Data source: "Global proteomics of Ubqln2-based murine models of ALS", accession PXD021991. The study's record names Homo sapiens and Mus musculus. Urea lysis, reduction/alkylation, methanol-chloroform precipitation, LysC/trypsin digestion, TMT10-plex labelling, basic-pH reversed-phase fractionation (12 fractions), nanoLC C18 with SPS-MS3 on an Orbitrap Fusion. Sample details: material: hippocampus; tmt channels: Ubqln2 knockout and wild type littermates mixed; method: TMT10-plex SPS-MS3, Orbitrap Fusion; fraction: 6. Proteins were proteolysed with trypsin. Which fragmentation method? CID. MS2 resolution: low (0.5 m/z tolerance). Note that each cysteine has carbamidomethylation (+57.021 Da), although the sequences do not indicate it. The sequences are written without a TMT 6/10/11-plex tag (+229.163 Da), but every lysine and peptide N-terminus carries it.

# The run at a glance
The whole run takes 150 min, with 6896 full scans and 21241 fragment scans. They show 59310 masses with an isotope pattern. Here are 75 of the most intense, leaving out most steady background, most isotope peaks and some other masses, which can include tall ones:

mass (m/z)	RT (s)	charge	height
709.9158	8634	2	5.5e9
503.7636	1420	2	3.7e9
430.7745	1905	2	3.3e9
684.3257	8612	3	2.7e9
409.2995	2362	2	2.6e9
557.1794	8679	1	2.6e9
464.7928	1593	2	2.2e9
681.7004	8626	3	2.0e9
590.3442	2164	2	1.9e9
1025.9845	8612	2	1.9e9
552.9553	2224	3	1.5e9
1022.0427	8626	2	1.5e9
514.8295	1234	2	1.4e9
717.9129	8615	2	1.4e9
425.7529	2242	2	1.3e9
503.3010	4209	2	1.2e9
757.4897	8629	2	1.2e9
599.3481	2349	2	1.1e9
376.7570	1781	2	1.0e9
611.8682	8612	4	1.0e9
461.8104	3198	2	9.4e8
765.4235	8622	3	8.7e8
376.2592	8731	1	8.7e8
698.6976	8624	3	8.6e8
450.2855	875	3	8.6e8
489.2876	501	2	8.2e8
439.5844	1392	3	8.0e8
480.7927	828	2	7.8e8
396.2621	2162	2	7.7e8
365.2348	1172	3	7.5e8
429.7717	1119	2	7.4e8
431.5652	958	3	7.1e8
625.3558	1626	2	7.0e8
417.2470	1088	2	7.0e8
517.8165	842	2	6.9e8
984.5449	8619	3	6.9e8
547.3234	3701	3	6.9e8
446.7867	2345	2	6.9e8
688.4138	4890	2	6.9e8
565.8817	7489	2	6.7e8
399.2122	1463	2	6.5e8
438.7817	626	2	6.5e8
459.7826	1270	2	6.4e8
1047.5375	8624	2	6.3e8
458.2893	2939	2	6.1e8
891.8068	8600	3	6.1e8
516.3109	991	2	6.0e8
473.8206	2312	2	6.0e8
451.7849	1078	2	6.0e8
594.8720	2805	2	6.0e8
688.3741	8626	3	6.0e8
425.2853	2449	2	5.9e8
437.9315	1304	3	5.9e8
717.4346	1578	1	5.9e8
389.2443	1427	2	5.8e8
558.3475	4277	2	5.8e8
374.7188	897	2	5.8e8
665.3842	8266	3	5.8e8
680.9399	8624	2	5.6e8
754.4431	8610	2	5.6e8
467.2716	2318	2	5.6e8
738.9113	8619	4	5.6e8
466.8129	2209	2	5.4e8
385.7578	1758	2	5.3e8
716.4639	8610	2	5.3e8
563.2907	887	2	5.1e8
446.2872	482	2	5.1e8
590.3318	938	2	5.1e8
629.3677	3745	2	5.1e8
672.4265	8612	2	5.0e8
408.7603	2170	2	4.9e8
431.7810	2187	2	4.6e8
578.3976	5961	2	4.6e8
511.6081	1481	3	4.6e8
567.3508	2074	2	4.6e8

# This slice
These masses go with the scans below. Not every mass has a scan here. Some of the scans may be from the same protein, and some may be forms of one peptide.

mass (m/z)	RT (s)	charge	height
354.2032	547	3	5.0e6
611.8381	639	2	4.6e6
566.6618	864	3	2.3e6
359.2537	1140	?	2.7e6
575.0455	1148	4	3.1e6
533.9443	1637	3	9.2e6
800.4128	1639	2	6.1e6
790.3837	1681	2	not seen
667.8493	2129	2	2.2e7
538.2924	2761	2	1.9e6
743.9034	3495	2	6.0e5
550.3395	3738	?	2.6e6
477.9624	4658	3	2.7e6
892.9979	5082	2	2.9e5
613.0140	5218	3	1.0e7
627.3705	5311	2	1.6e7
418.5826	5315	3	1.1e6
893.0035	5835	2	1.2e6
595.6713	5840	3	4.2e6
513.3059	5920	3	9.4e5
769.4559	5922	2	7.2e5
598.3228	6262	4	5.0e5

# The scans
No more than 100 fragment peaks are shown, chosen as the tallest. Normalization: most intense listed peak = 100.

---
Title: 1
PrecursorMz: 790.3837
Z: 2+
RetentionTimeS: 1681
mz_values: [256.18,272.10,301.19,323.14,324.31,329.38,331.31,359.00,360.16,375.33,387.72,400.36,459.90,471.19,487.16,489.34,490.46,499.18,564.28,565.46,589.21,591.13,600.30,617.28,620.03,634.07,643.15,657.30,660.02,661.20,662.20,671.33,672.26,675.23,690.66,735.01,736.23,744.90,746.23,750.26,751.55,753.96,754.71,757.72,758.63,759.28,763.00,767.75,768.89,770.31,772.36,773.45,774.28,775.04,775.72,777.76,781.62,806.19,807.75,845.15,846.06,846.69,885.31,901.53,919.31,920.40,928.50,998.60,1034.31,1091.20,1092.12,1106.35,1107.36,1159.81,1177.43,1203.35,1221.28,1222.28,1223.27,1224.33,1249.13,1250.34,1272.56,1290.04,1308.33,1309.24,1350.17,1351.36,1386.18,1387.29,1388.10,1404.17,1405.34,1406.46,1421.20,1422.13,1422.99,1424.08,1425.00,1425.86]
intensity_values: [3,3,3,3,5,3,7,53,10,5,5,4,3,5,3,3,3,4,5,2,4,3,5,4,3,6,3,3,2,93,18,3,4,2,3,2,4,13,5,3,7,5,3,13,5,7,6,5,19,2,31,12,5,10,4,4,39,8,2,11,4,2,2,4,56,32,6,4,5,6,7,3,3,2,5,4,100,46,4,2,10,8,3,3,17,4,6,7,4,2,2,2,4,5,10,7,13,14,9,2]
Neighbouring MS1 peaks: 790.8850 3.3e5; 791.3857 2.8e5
Best candidate: TGTGDIATCDSPR
Assignment confidence: very high, 99%
Runners-up: none close
Fragment annotation: 272.10 y2 | 359.00 y3 | 471.19 b3-18 | 634.07 y5 | 643.15 b5-18 | 661.20 b5 | 662.20 b5 isotope | 735.01 y6 | 806.19 y7 | 845.15 b7 | 846.06 b7 isotope | 919.31 y8 | 920.40 y8 isotope | 1034.31 y9 | 1091.20 y10 | 1106.35 b9 | 1203.35 b10-18 | 1221.28 b10 | 1222.28 b10 isotope | 1249.13 y12 | 1308.33 b11 | 1309.24 b11 isotope | 1405.34 b12

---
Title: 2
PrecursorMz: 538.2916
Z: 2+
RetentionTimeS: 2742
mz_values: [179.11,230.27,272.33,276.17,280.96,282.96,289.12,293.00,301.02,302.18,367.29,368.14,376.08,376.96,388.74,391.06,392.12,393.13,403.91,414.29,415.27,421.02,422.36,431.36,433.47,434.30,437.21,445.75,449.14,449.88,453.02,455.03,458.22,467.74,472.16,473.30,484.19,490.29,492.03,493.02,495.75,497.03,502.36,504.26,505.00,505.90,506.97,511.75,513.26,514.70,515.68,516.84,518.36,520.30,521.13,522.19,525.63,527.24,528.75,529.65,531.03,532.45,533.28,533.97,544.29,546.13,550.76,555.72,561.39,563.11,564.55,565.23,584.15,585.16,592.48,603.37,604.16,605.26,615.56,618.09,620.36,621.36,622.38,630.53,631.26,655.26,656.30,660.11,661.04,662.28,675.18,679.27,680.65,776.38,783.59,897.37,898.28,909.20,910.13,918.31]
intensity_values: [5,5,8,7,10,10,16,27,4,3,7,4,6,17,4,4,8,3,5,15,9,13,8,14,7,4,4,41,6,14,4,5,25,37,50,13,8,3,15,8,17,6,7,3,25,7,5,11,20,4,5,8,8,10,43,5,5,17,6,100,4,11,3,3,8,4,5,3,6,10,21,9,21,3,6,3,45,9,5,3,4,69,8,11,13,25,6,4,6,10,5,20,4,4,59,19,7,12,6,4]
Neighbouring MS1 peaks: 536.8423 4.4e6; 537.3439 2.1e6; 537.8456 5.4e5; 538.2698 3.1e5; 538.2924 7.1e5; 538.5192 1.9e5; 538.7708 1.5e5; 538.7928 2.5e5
Best candidate: IAVAAQNC
Assignment confidence: very high, 99%
Runners-up: none close
Fragment annotation: 293.00 y2 | 414.29 b2 | 421.02 y3 | 492.03 y4 | 513.26 b3 | 529.65 parent-18^2 | 546.13 y5-17 | 563.11 y5 | 584.15 b4 | 585.16 b4 isotope | 655.26 b5 | 656.30 b5 isotope | 662.28 y6 | 783.59 b6 | 897.37 b7 | 898.28 b7 isotope

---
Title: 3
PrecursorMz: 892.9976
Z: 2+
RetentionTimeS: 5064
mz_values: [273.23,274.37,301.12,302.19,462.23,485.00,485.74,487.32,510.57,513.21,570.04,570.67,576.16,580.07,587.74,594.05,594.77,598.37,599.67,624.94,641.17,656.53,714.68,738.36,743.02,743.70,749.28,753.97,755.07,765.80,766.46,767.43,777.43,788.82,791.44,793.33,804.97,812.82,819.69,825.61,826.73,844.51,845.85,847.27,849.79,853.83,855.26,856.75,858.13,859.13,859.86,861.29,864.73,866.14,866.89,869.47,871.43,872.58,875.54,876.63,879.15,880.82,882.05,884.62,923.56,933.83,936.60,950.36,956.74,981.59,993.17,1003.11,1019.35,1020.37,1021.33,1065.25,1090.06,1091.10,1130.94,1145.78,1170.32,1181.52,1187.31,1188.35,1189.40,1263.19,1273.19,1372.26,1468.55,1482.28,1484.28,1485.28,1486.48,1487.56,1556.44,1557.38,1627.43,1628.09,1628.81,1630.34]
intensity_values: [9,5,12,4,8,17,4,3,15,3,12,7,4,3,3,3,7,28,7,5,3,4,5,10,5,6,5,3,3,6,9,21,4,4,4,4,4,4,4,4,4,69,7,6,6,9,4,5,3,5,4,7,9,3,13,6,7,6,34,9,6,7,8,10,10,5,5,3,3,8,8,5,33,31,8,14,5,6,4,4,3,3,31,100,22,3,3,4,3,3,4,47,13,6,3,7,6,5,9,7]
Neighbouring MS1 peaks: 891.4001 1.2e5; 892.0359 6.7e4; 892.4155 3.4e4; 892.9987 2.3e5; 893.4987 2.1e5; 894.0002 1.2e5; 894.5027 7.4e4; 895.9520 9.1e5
Best candidate: APSLPAPPPSGAPGSPR
Assignment confidence: high, 95%
Runners-up: none close
Fragment annotation: 273.23 a1 | 301.12 b1 | 462.23 y10^2 | 485.00 b3 | 510.57 y11^2 | 513.21 y5 | 598.37 b4 | 641.17 y7 | 738.36 a6 | 766.46 b6 | 1019.35 y11 | 1187.31 y13

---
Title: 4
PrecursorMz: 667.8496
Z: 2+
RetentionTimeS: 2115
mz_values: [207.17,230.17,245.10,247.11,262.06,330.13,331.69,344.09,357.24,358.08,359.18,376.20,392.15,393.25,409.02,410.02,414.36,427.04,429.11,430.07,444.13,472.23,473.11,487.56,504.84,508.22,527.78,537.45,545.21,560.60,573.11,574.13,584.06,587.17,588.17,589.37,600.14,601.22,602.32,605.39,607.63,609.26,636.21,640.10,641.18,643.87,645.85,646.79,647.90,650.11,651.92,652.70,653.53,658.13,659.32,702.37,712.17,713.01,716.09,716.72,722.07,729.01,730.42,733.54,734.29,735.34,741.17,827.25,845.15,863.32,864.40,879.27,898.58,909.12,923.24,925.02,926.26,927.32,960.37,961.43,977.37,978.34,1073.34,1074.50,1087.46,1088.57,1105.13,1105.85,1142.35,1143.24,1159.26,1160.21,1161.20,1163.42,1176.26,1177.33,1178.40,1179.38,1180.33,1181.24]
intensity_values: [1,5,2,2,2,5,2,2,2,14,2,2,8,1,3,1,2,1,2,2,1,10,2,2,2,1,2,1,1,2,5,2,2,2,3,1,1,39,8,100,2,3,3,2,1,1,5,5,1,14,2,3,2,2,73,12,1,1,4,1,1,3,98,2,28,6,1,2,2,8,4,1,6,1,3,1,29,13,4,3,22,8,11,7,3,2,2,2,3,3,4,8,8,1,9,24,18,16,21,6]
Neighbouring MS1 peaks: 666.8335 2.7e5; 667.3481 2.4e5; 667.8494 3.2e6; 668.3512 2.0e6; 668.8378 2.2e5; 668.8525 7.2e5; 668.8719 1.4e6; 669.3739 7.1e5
Best candidate: QNEEPVFSR
Assignment confidence: very high, 99%
Runners-up: none close
Fragment annotation: 245.10 y2-17 | 262.06 y2 | 330.13 a1 | 358.08 b1 | 359.18 b1 isotope | 392.15 y3-17 | 393.25 y3-17 isotope | 409.02 y3 | 472.23 b2 | 473.11 b2 isotope | 573.11 a3 | 587.17 y5-18 | 588.17 y5-17 | 589.37 y5-17 isotope | 601.22 b3 | 602.32 b3 isotope | 605.39 y5 | 730.42 b4 | 734.29 y6 | 735.34 y6 isotope | 827.25 b5 | 863.32 y7 | 864.40 y7 isotope | 926.26 b6 | 927.32 b6 isotope | 960.37 y8-17 | 961.43 y8-17 isotope | 977.37 y8 | 978.34 y8 isotope | 1073.34 b7 | 1074.50 b7 isotope | 1142.35 b8-18 | 1143.24 b8-18 isotope

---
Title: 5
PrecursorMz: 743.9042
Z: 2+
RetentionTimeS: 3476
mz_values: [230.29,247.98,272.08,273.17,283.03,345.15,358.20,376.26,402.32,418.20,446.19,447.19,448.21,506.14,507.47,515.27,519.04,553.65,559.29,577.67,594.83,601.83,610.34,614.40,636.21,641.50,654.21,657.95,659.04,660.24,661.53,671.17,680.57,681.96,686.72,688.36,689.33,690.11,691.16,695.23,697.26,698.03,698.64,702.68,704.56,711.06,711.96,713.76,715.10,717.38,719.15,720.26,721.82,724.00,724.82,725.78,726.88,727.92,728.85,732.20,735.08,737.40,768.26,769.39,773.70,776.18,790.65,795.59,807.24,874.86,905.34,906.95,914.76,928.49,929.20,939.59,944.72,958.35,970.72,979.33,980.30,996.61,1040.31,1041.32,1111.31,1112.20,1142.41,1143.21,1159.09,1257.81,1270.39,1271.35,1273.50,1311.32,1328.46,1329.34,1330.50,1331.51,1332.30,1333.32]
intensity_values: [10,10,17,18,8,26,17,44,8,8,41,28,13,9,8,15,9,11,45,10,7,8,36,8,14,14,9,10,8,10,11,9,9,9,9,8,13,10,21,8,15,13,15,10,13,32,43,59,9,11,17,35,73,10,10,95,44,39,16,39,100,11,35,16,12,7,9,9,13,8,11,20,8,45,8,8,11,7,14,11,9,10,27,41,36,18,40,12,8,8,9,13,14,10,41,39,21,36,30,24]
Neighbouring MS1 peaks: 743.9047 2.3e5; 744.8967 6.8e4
Best candidate: DTLCGTYAK
Assignment confidence: very high, 99%
Runners-up: none close
Fragment annotation: 345.15 b1 | 358.20 y1-18 | 376.26 y1 | 418.20 a2 | 446.19 b2 | 559.29 b3 | 610.34 y3 | 711.06 y4 | 719.15 b4 | 735.08 parent-18^2 | 768.26 y5 | 769.39 y5 isotope | 776.18 b5 | 928.49 y6 | 1040.31 b7 | 1041.32 y7 | 1111.31 b8 | 1112.20 b8 isotope | 1142.41 y8

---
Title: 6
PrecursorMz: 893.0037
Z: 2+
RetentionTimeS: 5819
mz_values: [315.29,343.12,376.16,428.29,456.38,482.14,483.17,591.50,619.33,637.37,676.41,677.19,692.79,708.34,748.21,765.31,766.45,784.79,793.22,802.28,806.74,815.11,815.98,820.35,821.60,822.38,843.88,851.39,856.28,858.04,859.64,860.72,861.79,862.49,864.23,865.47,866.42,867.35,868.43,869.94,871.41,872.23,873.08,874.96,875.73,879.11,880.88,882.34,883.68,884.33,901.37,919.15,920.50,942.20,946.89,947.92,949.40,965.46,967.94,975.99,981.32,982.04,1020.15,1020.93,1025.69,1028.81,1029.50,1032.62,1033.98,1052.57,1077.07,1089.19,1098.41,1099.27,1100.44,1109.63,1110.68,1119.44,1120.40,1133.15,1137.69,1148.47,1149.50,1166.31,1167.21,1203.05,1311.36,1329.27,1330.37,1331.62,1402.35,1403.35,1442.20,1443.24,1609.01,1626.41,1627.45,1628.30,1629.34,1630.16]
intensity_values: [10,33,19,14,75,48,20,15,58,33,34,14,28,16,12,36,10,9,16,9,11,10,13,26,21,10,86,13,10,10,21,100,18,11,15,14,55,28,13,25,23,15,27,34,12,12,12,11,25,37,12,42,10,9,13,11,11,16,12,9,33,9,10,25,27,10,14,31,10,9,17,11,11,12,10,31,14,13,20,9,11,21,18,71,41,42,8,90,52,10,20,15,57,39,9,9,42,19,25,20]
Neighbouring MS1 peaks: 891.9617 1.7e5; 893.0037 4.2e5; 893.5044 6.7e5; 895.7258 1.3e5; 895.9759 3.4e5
Best candidate: IIYGGSVTGATCK
Assignment confidence: very high, 99%
Runners-up: none close
Fragment annotation: 315.29 a1 | 343.12 b1 | 376.16 y1 | 428.29 a2 | 456.38 b2 | 591.50 a3 | 619.33 b3 | 637.37 y3 | 676.41 b4 | 708.34 y4 | 765.31 y5 | 766.45 y5 isotope | 820.35 b6 | 866.42 y6 | 867.35 y6 isotope | 884.33 parent-18^2 | 965.46 y7 | 1052.57 y8 | 1109.63 y9 | 1110.68 y9 isotope | 1148.47 b10 or y10-18 | 1166.31 y10 | 1167.21 y10 isotope | 1329.27 y11 | 1330.37 y11 isotope

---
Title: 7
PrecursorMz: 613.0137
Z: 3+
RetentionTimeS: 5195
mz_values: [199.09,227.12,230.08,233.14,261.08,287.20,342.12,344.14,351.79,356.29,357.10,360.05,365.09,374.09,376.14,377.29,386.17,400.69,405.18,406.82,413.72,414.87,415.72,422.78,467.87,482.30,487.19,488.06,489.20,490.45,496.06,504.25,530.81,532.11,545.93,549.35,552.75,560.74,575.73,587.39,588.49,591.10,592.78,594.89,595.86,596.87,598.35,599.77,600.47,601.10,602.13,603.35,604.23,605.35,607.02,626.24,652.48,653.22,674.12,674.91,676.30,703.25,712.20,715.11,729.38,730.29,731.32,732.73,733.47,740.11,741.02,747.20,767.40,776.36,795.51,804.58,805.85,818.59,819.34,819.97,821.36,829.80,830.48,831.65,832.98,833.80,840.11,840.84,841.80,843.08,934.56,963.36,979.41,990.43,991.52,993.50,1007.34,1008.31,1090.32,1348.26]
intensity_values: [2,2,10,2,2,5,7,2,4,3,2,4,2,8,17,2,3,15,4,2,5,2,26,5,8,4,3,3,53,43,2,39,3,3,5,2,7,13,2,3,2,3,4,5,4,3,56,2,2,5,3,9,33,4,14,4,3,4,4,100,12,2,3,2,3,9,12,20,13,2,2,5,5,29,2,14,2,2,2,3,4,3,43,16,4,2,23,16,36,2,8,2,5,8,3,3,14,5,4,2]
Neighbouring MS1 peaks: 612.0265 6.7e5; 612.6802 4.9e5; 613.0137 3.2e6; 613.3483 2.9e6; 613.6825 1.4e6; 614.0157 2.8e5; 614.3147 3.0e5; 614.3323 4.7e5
Best candidate: RYPTPYPEDLK
Assignment confidence: very high, 98%
Runners-up: none close
Fragment annotation: 374.09 b4^2 | 376.14 y1 | 377.29 y1 isotope | 386.17 b1 | 415.72 y5^2 | 422.78 b5^2 | 489.20 y2 | 504.25 b6^2 | 549.35 b2 | 552.75 b7^2 | 604.23 y3 | 605.35 y3 isotope | 607.02 parent-18^3 | 674.91 b9^2 | 729.38 b4-18 | 730.29 b4-17 | 731.32 b10^2 | 733.47 y4 | 747.20 b4 | 830.48 y5 | 831.65 y5 isotope | 990.43 b6-17 | 991.52 b6-17 isotope | 993.50 y6 | 1007.34 b6 | 1008.31 b6 isotope

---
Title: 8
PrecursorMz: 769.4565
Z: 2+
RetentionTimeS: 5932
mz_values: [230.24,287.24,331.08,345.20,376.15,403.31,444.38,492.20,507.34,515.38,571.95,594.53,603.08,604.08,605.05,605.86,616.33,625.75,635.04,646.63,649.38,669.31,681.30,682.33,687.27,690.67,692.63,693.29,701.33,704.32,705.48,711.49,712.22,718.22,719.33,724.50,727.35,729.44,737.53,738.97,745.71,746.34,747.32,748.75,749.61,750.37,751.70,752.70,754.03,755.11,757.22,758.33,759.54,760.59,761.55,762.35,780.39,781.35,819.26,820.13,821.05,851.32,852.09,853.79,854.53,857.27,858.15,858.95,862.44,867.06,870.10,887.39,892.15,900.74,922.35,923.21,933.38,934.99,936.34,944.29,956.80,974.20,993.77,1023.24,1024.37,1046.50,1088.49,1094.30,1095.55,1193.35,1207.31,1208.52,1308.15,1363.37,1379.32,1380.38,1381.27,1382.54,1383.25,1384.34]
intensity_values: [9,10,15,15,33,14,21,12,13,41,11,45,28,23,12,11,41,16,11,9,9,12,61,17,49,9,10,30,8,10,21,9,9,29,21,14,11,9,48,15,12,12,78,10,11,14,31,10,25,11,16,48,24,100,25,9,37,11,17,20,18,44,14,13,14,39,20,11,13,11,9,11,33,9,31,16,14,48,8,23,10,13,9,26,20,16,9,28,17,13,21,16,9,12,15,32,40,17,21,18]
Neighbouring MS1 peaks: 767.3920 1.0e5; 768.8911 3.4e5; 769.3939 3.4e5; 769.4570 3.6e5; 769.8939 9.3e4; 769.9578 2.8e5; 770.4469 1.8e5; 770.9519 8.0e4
Best candidate: TLATAAVSSMK
Assignment confidence: very high, 99%
Runners-up: none close
Fragment annotation: 331.08 b1 | 376.15 y1 | 444.38 b2 | 507.34 y2 | 515.38 b3 | 616.33 b4 | 669.31 b5-18 | 681.30 y4 | 682.33 y4 isotope | 687.27 b5 | 758.33 b6 | 760.59 parent-18^2 | 780.39 y5 | 781.35 y5 isotope | 851.32 y6 | 857.27 b7 | 858.15 b7 isotope | 922.35 y7 | 923.21 y7 isotope | 944.29 b8 | 1094.30 y9

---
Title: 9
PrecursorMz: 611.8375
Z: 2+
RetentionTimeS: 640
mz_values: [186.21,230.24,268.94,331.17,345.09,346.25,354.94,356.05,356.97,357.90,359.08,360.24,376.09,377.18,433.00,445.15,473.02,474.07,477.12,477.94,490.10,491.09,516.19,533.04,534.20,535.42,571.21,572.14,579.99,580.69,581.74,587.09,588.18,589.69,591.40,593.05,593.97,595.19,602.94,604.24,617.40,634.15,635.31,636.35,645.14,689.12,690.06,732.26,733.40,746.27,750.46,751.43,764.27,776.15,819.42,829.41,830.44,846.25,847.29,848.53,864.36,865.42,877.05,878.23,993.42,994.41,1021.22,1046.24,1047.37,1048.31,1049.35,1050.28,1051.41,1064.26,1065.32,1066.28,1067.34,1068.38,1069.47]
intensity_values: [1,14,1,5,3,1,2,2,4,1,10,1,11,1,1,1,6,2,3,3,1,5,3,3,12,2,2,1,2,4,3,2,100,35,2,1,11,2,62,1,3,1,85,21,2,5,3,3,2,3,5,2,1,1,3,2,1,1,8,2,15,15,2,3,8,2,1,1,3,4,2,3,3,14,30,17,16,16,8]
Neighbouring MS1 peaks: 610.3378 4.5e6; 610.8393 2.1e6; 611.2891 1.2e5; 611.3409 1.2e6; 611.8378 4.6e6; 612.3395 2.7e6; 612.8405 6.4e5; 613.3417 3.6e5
Best candidate: ENDTGTK
Assignment confidence: very high, 98%
Runners-up: none close
Fragment annotation: 331.17 a1 | 359.08 b1 | 360.24 b1 isotope | 376.09 y1 | 377.18 y1 isotope | 473.02 b2 | 474.07 b2 isotope | 477.12 y2 | 516.19 y3-18 | 534.20 y3 | 588.18 b3 | 602.94 parent-18^2 | 617.40 y4-18 | 635.31 y4 | 636.35 y4 isotope | 689.12 b4 | 690.06 b4 isotope | 732.26 y5-18 | 746.27 b5 | 750.46 y5 | 751.43 y5 isotope | 864.36 y6

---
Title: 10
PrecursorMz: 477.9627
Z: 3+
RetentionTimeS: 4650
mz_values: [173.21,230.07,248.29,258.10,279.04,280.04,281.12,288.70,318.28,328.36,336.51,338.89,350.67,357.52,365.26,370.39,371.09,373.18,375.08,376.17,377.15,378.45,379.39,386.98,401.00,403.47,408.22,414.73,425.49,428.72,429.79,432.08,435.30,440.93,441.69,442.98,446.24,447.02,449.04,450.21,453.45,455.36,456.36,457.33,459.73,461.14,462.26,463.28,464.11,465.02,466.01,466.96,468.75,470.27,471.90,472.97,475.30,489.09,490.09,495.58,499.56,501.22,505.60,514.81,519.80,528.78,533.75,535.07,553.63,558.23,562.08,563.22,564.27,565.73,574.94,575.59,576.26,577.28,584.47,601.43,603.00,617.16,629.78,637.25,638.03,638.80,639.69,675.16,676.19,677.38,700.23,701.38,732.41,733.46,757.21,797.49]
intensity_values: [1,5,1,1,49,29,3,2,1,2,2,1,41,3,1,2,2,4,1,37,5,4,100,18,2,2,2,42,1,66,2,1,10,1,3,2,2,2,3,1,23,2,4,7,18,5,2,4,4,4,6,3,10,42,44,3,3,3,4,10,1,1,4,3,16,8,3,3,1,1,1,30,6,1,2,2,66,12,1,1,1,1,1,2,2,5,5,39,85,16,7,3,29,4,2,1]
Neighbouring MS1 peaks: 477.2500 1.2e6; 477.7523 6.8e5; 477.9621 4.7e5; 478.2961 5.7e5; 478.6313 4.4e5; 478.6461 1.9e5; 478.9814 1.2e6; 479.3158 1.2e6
Best candidate: SFVHGVTVK
Assignment confidence: very high, 99%
Runners-up: none close
Fragment annotation: 350.67 b4^2 | 376.17 y1 | 377.15 y1 isotope | 379.39 b5^2 | 428.72 b6^2 | 435.30 y6^2 | 464.11 b2 | 470.27 b7-18^2 | 471.90 parent-18^3 | 475.30 y2 | 519.80 b8-18^2 | 528.78 b8^2 | 563.22 b3 | 564.27 b3 isotope | 576.26 y3 | 577.28 y3 isotope | 700.23 b4 | 701.38 b4 isotope | 732.41 y5 | 733.46 y5 isotope

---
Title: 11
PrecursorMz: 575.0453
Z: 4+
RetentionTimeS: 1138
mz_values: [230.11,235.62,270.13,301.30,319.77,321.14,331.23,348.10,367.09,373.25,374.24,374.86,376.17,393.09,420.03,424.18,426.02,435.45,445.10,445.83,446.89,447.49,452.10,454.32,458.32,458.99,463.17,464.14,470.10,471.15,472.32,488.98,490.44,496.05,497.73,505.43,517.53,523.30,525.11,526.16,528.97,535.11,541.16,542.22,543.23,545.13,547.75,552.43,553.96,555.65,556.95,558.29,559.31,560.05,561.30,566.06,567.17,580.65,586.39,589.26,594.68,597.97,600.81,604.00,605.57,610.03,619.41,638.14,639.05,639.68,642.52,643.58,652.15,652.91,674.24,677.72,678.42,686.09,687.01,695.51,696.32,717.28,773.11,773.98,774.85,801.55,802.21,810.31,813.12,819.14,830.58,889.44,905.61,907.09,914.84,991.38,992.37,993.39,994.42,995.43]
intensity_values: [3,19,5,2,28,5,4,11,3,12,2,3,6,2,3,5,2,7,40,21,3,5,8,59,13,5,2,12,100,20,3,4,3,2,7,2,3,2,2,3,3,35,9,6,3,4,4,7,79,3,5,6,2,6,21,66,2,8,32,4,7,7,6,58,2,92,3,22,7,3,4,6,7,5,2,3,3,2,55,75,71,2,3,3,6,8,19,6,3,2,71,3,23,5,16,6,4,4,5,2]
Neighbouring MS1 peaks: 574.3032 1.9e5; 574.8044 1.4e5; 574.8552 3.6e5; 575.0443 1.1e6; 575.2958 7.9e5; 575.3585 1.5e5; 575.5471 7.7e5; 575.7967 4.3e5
Best candidate: GHAGGQRPEPSSPDGPAPPTR
Assignment confidence: very high, 99%
Runners-up: none close
Fragment annotation: 235.62 y4^2 | 319.77 y6^2 | 348.10 y7^2 | 373.25 y3 | 374.24 y3 isotope | 424.18 b2 | 454.32 y9^2 | 464.14 b12^3 | 470.10 y4 | 471.15 y4 isotope | 535.11 b14^3 | 541.16 y5 or y11^2 | 553.96 b15^3 | 586.39 b16^3 | 610.03 b17^3 | 638.14 y6 | 639.05 y6 isotope | 687.01 b12-18^2 | 695.51 y7 | 802.21 b14^2 | 810.31 y8 | 830.58 b15^2 | 905.61 b17-18^2 | 914.84 b17^2 | 994.42 y10 | 995.43 y10 isotope

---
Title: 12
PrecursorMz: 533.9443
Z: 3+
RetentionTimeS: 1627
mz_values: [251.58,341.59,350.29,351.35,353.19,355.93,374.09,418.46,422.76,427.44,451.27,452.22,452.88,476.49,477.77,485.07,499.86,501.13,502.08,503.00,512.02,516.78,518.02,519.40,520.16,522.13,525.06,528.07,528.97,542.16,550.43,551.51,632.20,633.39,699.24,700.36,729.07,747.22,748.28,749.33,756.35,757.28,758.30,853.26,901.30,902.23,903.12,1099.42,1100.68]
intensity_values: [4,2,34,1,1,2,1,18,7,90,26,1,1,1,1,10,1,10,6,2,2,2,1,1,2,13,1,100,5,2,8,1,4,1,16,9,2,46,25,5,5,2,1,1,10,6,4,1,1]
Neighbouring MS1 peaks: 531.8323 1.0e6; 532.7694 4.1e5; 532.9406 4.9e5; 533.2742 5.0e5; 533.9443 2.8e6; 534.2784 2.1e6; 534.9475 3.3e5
Best candidate: VSSEDPGPTPQTR
Assignment confidence: very high, 99%
Runners-up: none close
Fragment annotation: 350.29 y6^2 | 422.76 b6^2 | 427.44 y8^2 | 451.27 b7^2 | 485.07 y9^2 or b3-18 | 501.13 y4 | 528.07 parent-18^3 | 550.43 b9^2 | 632.20 b4 | 633.39 b4 isotope | 699.24 y6 | 700.36 y6 isotope | 747.22 b5 | 748.28 b5 isotope | 756.35 y7 | 757.28 y7 isotope | 901.30 b7 | 902.23 b7 isotope | 1099.42 b9

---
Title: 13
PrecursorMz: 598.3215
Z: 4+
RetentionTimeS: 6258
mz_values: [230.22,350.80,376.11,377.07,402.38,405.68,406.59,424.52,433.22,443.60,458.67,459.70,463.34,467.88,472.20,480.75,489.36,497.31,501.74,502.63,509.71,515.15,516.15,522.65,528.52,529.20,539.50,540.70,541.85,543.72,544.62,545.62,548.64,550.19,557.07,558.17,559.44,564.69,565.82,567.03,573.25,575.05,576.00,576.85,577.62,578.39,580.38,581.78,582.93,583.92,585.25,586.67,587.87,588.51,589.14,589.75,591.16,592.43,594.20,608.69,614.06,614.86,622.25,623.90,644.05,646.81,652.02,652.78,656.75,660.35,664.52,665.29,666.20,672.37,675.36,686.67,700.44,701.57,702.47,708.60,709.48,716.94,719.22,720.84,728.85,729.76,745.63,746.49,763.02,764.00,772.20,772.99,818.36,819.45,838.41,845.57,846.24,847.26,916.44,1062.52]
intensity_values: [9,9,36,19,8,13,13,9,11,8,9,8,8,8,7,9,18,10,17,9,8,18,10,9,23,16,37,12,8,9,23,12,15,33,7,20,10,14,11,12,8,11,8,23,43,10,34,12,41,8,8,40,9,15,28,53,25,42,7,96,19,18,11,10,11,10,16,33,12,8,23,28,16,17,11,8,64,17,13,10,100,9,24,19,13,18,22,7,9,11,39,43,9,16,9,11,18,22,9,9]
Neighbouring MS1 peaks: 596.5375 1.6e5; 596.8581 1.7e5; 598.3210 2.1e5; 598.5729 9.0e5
Best candidate: SLGNVFSQIHCRPDSSK
Assignment confidence: very high, 99%
Runners-up: none close
Fragment annotation: 376.11 y1 | 443.60 y9^3 | 467.88 b7^2 | 550.19 y3 | 573.25 a4 | 588.51 b9^2 | 608.69 y8^2 | 656.75 b10^2 | 665.29 y4 | 700.44 b5 | 701.57 b5 isotope | 728.85 y10^2 | 772.20 y11^2 | 847.26 b6 | 1062.52 b8

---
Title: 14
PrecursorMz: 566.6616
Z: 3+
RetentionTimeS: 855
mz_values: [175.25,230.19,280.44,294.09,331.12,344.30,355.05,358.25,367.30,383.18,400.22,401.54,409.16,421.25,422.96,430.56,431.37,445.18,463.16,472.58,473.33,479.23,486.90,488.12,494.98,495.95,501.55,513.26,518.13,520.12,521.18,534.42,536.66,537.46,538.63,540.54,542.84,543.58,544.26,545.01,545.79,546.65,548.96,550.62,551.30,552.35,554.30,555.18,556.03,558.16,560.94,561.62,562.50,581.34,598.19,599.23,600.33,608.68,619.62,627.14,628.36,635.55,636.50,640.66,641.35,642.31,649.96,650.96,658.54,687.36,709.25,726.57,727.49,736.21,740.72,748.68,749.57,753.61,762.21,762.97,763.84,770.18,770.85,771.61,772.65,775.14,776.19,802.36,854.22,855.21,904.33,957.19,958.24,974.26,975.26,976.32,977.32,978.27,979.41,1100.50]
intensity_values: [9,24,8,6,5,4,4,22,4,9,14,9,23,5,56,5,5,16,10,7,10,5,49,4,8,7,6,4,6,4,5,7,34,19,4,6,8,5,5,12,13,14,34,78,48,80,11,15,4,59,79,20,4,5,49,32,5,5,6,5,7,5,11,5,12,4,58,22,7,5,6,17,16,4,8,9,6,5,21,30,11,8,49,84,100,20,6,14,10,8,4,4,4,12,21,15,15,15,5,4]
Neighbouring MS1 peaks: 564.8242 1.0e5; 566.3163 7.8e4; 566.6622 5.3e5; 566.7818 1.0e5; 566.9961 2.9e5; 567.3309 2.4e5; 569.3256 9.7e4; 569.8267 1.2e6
Best candidate: KQEQQPTPGAR
Assignment confidence: very high, 99%
Runners-up: none close
Fragment annotation: 175.25 y1 | 358.25 b2^2 | 383.18 y4-17 | 400.22 y4 | 422.96 b3^2 | 486.90 b4^2 | 550.62 b5^2 | 560.94 parent-18^3 | 598.19 y6 | 649.96 b7^2 | 1100.50 b5

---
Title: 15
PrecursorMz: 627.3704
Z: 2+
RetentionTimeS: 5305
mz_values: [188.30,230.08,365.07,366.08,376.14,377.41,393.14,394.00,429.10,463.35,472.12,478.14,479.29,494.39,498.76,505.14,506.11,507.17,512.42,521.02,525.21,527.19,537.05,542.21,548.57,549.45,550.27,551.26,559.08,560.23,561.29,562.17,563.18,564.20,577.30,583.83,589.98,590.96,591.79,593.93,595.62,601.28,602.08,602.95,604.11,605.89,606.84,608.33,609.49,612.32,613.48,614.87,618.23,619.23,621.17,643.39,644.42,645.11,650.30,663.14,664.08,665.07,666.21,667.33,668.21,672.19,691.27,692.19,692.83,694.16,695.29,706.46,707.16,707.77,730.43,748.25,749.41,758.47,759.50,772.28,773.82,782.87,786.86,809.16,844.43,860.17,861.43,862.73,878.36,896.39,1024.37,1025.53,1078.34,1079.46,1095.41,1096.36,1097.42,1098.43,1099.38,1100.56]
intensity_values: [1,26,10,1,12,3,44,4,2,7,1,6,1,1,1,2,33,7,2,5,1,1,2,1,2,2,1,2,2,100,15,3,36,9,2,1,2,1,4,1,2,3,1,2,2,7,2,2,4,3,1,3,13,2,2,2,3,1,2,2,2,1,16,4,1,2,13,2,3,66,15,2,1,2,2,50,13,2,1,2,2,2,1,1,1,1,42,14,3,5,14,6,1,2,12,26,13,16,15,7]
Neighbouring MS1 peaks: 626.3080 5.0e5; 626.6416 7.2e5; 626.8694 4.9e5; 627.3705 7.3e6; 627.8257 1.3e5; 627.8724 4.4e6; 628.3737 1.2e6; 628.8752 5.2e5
Best candidate: YLGMPSK
Assignment confidence: very high, 99%
Runners-up: none close
Fragment annotation: 365.07 a1 | 376.14 y1 | 393.14 b1 | 394.00 b1 isotope | 478.14 a2 | 506.11 b2 | 507.17 b2 isotope | 560.23 y3 | 561.29 y3 isotope | 563.18 b3 | 564.20 b3 isotope | 618.23 parent-18^2 | 691.27 y4 | 692.19 y4 isotope | 694.16 b4 | 695.29 b4 isotope | 748.25 y5 | 749.41 y5 isotope | 861.43 y6 | 878.36 b6

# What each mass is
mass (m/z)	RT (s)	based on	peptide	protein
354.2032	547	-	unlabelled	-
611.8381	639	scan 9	ENDTGTK	Arhgef12
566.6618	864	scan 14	KQEQQPTPGAR	Dpp10
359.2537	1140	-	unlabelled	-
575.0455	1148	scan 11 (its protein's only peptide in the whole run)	GHAGGQRPEPSSPDGPAPPTR	Rem2 (rests on one peptide)
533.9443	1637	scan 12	VSSEDPGPTPQTR	Skt
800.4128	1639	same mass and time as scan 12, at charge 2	VSSEDPGPTPQTR	Skt
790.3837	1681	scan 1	TGTGDIATCDSPR	Arhgef12
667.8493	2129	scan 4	QNEEPVFSR	Dpp10
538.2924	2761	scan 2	IAVAAQNC	Tpi1
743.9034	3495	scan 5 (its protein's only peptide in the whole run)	DTLCGTYAK	Lhfpl2 (rests on one peptide)
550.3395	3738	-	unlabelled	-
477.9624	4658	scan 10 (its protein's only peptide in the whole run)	SFVHGVTVK	Gabrb2 (or a close relative) (rests on one peptide)
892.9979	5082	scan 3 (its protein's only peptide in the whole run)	APSLPAPPPSGAPGSPR	Ankrd34a (rests on one peptide)
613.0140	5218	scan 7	RYPTPYPEDLK	Lrrc7
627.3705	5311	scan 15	YLGMPSK	Dpp10
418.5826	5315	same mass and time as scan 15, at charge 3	YLGMPSK	Dpp10
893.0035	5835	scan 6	IIYGGSVTGATCK	Tpi1
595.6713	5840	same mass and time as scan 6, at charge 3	IIYGGSVTGATCK	Tpi1
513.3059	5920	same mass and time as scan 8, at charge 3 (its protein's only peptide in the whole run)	TLATAAVSSMK	Add3 (rests on one peptide)
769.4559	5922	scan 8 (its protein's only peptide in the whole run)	TLATAAVSSMK	Add3 (rests on one peptide)
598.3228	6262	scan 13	SLGNVFSQIHCRPDSSK	Lrrc7

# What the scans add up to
- Scans 1 and 9: 2 peptides of Rho guanine nucleotide exchange factor 12 (Arhgef12, Q8R4H2). These scans cover residues 682-688 and 1317-1329 of its 1543 residues.
- Scans 2 and 6: 2 peptides of Triosephosphate isomerase (Tpi1, P17751). These scans cover residues 60-67 and 207-219 of its 249 residues.
- Scans 4, 14 and 15: 3 peptides of Inactive dipeptidyl peptidase 10 (Dpp10, Q6NXK7). These scans cover residues 2-12, 372-380 and 692-698 of its 797 residues.
- Scans 7 and 13: 2 peptides of Leucine-rich repeat-containing protein 7 (Lrrc7, Q80TE7). These scans cover residues 567-577 and 904-920 of its 1490 residues.